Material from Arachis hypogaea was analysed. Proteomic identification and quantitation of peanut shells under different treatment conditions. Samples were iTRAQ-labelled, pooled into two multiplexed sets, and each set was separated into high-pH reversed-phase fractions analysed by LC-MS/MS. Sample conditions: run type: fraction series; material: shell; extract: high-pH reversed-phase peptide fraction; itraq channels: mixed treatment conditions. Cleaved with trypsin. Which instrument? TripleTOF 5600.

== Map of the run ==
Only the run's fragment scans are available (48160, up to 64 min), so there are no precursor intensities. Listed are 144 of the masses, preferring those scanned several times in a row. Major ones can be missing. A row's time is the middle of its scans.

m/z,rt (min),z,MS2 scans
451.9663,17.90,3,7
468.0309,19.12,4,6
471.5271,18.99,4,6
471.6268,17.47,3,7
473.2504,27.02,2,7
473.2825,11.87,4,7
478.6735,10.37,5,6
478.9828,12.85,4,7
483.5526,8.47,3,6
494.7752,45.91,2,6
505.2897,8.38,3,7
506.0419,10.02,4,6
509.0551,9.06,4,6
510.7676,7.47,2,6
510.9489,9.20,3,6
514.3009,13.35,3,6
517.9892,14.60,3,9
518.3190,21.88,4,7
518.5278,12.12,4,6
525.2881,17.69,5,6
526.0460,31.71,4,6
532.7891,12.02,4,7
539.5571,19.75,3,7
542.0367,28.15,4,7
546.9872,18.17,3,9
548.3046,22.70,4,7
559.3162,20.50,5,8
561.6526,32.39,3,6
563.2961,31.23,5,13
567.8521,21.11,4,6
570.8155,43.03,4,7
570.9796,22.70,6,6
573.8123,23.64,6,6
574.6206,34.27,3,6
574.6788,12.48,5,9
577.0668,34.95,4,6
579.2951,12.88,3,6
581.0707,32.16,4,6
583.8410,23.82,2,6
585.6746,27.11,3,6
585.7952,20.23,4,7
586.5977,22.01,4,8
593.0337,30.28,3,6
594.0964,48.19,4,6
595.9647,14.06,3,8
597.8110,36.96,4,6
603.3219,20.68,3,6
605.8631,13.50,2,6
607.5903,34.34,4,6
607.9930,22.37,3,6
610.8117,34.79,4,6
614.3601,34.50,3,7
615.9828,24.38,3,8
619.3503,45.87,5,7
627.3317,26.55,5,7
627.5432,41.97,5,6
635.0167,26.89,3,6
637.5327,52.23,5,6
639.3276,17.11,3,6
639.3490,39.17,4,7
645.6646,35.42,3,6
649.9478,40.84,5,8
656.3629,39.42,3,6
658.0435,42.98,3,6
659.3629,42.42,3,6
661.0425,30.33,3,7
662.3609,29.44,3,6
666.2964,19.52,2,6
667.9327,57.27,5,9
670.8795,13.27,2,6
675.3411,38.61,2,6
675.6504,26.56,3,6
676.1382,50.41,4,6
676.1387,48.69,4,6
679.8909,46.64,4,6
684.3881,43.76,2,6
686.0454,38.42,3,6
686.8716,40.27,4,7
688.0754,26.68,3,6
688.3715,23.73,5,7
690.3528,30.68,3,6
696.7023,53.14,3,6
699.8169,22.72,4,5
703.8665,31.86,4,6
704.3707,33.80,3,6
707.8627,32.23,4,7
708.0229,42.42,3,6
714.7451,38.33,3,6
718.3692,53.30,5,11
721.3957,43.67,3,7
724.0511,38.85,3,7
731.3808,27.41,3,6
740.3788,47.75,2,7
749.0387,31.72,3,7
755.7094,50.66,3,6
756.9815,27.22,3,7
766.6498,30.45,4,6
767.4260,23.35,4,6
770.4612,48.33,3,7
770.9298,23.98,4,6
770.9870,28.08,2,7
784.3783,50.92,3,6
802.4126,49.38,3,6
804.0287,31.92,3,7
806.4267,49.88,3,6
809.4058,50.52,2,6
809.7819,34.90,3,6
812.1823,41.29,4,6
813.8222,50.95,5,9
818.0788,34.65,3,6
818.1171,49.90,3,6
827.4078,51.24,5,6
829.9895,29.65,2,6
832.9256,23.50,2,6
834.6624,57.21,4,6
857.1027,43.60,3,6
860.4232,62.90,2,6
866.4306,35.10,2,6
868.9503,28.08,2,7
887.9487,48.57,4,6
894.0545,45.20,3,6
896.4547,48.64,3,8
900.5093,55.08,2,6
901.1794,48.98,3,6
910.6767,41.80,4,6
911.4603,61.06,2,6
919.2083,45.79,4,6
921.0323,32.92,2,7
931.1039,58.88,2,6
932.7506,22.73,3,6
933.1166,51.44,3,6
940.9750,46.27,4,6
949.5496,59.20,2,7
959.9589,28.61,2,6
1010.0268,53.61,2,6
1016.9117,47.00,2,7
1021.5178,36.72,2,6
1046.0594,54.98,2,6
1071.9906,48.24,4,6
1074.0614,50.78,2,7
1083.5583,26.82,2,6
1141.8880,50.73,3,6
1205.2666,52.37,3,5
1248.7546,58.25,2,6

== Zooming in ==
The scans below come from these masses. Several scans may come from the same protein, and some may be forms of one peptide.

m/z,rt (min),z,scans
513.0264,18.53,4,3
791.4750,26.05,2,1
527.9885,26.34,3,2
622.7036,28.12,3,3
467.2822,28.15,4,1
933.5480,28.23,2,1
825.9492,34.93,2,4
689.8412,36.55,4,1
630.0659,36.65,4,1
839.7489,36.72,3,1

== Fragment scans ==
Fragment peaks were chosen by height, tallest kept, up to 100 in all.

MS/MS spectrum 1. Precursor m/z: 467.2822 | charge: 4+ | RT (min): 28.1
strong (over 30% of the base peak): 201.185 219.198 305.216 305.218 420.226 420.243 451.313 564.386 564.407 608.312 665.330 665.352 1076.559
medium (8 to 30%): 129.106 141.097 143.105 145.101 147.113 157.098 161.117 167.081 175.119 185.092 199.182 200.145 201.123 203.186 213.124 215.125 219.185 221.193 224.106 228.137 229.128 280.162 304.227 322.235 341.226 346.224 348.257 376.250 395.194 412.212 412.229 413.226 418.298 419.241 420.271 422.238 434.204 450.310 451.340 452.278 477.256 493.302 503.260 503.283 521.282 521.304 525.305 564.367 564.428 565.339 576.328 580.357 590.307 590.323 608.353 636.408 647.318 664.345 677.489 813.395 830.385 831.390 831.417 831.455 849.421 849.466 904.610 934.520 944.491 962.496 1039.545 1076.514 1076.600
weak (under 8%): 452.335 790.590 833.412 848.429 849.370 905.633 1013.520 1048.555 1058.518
Interpreted peaks:
mz,ion
451.313,y1
564.407,y2
677.489,y3
904.610,y5
420.243,b1
521.282,b2
608.312,b3
665.330,b4
849.421,b6
962.496,b7
1076.559,b8
503.283,b2-H2O
590.307,b3-H2O
647.318,b4-H2O
831.417,b6-H2O
944.491,b7-H2O
1058.518,b8-H2O
493.302,a2
1048.555,a8
Call: [+304.2054]-DTSGPSLNILIK[+304.2054] - very high

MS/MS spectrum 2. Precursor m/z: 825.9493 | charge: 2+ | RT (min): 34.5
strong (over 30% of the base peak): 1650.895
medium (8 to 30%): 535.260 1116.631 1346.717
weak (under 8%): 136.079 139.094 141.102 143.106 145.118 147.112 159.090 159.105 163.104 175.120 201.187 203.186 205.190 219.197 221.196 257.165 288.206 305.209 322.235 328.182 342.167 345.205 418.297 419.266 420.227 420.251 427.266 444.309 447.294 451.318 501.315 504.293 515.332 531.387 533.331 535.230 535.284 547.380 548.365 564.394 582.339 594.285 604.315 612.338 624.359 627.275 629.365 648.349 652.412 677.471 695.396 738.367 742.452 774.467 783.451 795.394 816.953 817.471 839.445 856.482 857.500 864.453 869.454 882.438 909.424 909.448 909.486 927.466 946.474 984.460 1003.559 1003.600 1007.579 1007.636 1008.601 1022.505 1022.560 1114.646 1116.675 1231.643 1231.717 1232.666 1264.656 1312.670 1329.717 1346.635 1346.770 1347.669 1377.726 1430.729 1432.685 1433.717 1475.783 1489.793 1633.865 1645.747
Interpreted peaks:
mz,ion
175.120,y1
515.332,y5
629.365,y6
742.452,y7
856.482,y8
1003.559,y9
1116.631,y10
535.260,b2
648.349,b3
909.448,b5
1022.560,b6
1264.656,b9
1377.726,b10
257.165,y2-NH3
427.266,y4-NH3
612.338,y6-NH3
816.953,parent-H2O^2
1650.895,parent
305.209,tag ion
Call: [+304.2054]-DDLFNINAGIVR - very high

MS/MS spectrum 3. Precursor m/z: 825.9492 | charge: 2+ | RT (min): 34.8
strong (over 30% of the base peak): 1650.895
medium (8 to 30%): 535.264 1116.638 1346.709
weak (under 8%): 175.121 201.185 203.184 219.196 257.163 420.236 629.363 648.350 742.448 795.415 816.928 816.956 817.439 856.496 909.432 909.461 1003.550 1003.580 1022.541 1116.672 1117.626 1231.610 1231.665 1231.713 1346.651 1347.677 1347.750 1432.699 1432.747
Same precursor as scan 2 and at about the same time. Shared peaks include scan 2's b5, b6, y1, y6, y7, y8, y9 and y10.
Interpreted peaks:
mz,ion
175.121,y1
629.363,y6
742.448,y7
856.496,y8
1003.580,y9
1116.638,y10
1231.665,y11
420.236,b1
535.264,b2
648.350,b3
795.415,b4
909.461,b5
1022.541,b6
257.163,y2-NH3
816.956,parent-H2O^2
817.439,parent-NH3^2
1650.895,parent
Call: [+304.2054]-DDLFNINAGIVR - very high

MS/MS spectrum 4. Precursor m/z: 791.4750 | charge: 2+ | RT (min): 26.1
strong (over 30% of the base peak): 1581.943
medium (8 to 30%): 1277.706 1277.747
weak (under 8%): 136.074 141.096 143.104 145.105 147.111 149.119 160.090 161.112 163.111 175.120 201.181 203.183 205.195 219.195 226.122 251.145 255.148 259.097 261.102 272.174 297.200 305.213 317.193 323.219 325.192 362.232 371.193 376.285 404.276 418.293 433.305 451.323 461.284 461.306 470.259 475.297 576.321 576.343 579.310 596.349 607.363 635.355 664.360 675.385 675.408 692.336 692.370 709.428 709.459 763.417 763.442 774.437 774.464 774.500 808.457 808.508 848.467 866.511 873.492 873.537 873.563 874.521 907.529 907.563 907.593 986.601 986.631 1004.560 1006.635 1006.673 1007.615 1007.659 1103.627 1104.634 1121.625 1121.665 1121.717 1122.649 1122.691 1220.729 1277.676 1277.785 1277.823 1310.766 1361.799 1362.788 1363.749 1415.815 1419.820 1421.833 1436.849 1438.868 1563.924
Interpreted peaks:
mz,ion
175.120,y1
272.174,y2
596.349,y6
709.428,y7
808.508,y8
907.563,y9
1006.635,y10
1121.665,y11
1220.729,y12
362.232,b1
461.306,b2
576.321,b3
675.408,b4
774.464,b5
873.537,b6
986.631,b7
255.148,y2-NH3
1104.634,y11-NH3
433.305,a2
305.213,tag ion
Call: [+304.2054]-GVDVVVIPAGVPR - very high

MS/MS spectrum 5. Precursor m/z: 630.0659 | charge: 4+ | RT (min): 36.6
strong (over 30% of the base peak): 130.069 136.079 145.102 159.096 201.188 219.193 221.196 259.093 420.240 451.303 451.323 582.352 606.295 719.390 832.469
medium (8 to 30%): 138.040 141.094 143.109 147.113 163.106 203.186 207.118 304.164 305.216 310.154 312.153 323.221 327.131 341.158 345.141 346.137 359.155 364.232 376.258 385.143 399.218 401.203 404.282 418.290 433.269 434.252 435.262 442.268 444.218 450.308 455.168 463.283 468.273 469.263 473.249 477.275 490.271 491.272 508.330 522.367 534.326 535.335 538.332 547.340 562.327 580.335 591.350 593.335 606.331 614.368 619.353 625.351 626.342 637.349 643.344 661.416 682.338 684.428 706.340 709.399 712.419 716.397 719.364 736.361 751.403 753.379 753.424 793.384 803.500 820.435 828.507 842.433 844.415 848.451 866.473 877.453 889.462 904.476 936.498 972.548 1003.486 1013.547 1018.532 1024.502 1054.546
Interpreted peaks:
mz,ion
451.323,y1
582.352,y2
1054.546,y6
420.240,b1
491.272,b2
606.295,b3
719.390,b4
832.469,b5
1018.532,b6
463.283,a2
327.131,internal SEQ-H2O
345.141,internal SEQ
Call: [+304.2054]-DADIIWTSEQVDEEMK[+304.2054] - very high

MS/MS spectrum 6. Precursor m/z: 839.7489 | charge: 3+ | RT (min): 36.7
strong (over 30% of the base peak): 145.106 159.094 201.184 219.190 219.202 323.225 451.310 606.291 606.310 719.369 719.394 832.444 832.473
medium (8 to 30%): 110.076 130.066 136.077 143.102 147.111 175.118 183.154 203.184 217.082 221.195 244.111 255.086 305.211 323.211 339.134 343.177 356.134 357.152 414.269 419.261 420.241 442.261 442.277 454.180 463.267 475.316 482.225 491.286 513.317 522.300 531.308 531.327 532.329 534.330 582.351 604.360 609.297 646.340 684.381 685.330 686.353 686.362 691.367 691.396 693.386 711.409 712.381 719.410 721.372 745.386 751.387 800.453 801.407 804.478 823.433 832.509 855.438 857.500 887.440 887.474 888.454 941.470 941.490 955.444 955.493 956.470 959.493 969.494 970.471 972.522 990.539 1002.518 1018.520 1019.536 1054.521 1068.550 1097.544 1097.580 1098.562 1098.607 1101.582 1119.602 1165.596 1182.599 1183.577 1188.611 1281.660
Same neutral mass as scan 5, in a different charge state and at about the same time. The peaks in common include scan 5's b1, b4, b5 and y2.
Interpreted peaks:
mz,ion
451.310,y1
582.351,y2
711.409,y3
1054.521,y6
1182.599,y7
956.470,y13^2
420.241,b1
491.286,b2
606.310,b3
719.394,b4
832.473,b5
1119.602,b7
693.386,y3-H2O
823.433,y4-NH3
1101.582,b7-H2O
1188.611,b8-H2O
691.396,a4
804.478,a5
159.094,imm W
305.211,tag ion
Call: [+304.2054]-DADIIWTSEQVDEEMK[+304.2054] - very high

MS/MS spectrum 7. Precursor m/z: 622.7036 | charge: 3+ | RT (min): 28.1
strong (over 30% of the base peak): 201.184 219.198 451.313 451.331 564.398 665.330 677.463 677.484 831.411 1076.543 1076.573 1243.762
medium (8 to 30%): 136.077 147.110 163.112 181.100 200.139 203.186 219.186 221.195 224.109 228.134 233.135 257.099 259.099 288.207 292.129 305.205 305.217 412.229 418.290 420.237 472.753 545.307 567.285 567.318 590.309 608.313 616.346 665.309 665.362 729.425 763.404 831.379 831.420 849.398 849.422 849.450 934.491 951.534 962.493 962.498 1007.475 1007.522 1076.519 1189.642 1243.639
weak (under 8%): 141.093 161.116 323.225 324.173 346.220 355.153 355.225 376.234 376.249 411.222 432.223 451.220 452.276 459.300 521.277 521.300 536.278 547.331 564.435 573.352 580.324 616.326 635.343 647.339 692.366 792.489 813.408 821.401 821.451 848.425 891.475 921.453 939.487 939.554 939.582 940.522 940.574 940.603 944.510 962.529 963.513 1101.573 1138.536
The same neutral mass as scan 1, in a different charge state and at about the same time. Shared peaks include scan 1's b3, b4, b6, b7, b8, y1, y2 and y3.
Interpreted peaks:
mz,ion
451.313,y1
564.398,y2
677.484,y3
420.237,b1
521.277,b2
608.313,b3
665.330,b4
849.422,b6
962.498,b7
1076.543,b8
1189.642,b9
590.309,b3-H2O
647.339,b4-H2O
831.411,b6-H2O
944.510,b7-H2O
580.324,a3
Call: [+304.2054]-DTSGPSLNILIK[+304.2054] - very high

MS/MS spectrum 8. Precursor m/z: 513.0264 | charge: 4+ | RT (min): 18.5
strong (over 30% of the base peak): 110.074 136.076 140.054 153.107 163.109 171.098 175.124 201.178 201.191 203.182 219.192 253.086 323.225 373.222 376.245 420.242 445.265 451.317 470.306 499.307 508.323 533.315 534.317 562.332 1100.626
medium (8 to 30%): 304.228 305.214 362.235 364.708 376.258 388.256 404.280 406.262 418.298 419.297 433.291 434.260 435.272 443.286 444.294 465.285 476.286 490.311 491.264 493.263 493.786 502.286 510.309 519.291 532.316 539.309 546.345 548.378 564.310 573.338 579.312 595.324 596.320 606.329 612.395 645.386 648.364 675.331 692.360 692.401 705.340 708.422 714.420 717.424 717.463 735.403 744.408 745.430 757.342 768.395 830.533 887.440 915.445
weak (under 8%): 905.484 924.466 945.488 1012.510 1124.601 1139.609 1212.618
Interpreted peaks: none made
Call: unidentified

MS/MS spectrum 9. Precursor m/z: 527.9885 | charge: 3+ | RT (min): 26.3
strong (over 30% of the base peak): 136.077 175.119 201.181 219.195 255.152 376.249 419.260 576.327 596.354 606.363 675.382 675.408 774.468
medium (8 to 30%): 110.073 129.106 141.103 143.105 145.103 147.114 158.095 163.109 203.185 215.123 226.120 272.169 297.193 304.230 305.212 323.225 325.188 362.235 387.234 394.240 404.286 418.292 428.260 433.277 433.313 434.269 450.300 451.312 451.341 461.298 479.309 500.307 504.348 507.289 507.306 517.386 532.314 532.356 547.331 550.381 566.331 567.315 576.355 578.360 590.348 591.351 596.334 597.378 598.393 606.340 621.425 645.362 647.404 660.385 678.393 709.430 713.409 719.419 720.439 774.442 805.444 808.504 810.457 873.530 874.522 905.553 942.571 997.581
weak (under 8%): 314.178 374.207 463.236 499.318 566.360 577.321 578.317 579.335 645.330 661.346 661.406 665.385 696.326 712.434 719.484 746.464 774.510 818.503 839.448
Same neutral mass as scan 4, in a different charge state and at about the same time. The peaks in common include scan 4's b4, b5, b6, y1, y2, y6, y7 and y8.
Interpreted peaks:
mz,ion
175.119,y1
272.169,y2
428.260,y4
596.354,y6
709.430,y7
808.504,y8
362.235,b1
461.298,b2
576.327,b3
675.408,b4
774.468,b5
873.530,b6
158.095,y1-NH3
579.335,y6-NH3
433.313,a2
647.404,a4
226.120,internal PAG
325.188,internal PAGV
305.212,tag ion
Call: [+304.2054]-GVDVVVIPAGVPR - very high

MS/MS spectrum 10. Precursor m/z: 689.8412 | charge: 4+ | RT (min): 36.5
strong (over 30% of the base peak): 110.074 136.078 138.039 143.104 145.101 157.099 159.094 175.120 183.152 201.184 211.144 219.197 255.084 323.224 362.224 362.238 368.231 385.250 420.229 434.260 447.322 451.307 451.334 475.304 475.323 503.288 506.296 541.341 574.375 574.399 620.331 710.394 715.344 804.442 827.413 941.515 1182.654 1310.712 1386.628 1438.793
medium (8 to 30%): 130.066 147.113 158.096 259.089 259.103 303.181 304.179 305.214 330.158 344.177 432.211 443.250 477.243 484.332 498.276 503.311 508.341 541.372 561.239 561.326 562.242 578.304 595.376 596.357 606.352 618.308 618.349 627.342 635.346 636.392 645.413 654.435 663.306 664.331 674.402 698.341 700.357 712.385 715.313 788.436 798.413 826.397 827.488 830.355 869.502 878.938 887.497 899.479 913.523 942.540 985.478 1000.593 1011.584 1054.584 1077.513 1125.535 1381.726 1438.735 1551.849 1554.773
Interpreted peaks:
mz,ion
175.120,y1
303.181,y2
715.344,y6
830.355,y7
434.260,b1
620.331,b2
804.442,b4
941.515,b5
1054.584,b6
1182.654,b7
627.342,b8^2
1310.712,b9
1381.726,b10
1438.793,b11
1551.849,b12
618.349,b8-H2O^2
913.523,a5
110.074,imm H
159.094,imm W
305.214,tag ion
Call: [+304.2054]-EWIAHLQAGAGIVADSDPADEQR as its M+3 isotope - very high

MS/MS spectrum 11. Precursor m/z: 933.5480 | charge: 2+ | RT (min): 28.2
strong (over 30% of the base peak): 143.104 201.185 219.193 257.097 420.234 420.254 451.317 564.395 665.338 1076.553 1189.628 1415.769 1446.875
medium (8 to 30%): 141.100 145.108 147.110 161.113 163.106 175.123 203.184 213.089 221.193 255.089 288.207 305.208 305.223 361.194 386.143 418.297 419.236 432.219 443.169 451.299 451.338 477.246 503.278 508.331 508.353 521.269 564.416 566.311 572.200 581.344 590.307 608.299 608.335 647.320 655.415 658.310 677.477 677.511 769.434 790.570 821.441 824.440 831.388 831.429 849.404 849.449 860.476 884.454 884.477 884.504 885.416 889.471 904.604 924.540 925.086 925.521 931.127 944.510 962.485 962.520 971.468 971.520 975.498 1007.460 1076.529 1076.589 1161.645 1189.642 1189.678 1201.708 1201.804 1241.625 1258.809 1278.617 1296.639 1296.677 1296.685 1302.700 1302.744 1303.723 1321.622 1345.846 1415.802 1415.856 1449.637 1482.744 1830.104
The same neutral mass as scan 7, in a different charge state and at about the same time. Recurring here: scan 7's b1, b4, b7, b8, b9, y1, y2 and y3.
Interpreted peaks:
mz,ion
451.317,y1
564.395,y2
677.477,y3
790.570,y4
904.604,y5
1201.804,y8
1258.809,y9
1345.846,y10
1446.875,y11
420.234,b1
665.338,b4
962.520,b7
1076.553,b8
1189.642,b9
1302.700,b10
1415.802,b11
503.278,b2-H2O
590.307,b3-H2O
647.320,b4-H2O
831.429,b6-H2O
944.510,b7-H2O
1161.645,a9
924.540,parent-H2O^2
Call: [+304.2054]-DTSGPSLNILIK[+304.2054] - very high

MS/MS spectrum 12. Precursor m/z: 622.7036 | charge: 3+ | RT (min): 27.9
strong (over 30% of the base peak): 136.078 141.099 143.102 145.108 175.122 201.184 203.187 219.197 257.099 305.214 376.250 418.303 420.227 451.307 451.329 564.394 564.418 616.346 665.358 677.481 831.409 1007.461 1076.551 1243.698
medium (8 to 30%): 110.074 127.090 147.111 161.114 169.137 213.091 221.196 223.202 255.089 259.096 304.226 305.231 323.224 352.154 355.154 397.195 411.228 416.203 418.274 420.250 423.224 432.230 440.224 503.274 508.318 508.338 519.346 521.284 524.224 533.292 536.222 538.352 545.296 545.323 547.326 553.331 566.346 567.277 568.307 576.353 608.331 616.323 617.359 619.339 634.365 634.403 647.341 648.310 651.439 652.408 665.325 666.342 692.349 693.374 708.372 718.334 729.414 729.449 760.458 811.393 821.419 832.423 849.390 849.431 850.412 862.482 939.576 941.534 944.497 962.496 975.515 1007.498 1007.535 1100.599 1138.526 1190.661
Same precursor as scan 7 and at about the same time. The peaks in common include that scan's b2, b4, b6, b7, b8, y1, y2 and y3.
Interpreted peaks:
mz,ion
451.307,y1
564.394,y2
677.481,y3
521.284,b2
608.331,b3
665.325,b4
849.431,b6
962.496,b7
1076.551,b8
503.274,b2-H2O
647.341,b4-H2O
831.409,b6-H2O
944.497,b7-H2O
821.419,a6
Call: [+304.2054]-DTSGPSLNILIK[+304.2054] - high

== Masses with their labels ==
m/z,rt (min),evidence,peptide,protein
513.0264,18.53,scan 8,unknown,-
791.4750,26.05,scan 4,[+304.2054]-GVDVVVIPAGVPR,malate dehydrogenase (A0A445BC02)
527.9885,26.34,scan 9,[+304.2054]-GVDVVVIPAGVPR,malate dehydrogenase (A0A445BC02)
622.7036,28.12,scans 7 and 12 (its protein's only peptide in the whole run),[+304.2054]-DTSGPSLNILIK[+304.2054],H(+)-exporting diphosphatase (A0A445BQJ6) (rests on one peptide)
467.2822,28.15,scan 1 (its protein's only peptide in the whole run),[+304.2054]-DTSGPSLNILIK[+304.2054],H(+)-exporting diphosphatase (A0A445BQJ6) (rests on one peptide)
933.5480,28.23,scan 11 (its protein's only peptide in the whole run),[+304.2054]-DTSGPSLNILIK[+304.2054],H(+)-exporting diphosphatase (A0A445BQJ6) (rests on one peptide)
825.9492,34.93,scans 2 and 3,[+304.2054]-DDLFNINAGIVR,malate dehydrogenase (A0A445BC02)
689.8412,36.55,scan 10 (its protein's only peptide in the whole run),[+304.2054]-EWIAHLQAGAGIVADSDPADEQR as its M+3 isotope,anthranilate synthase (A0A444XUC6) (rests on one peptide)
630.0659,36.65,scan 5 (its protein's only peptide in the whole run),[+304.2054]-DADIIWTSEQVDEEMK[+304.2054],Tubulin--tyrosine ligase-like protein 12 SET-like domain-containing protein (A0A445DWA4) (rests on one peptide)
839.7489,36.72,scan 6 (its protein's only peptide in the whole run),[+304.2054]-DADIIWTSEQVDEEMK[+304.2054],Tubulin--tyrosine ligase-like protein 12 SET-like domain-containing protein (A0A445DWA4) (rests on one peptide)

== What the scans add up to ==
- Scans 2, 3, 4 and 9: 2 peptides of malate dehydrogenase (Ahy_A10g051204, A0A445BC02). These scans cover residues 162-174 and 181-192 of its 413 residues.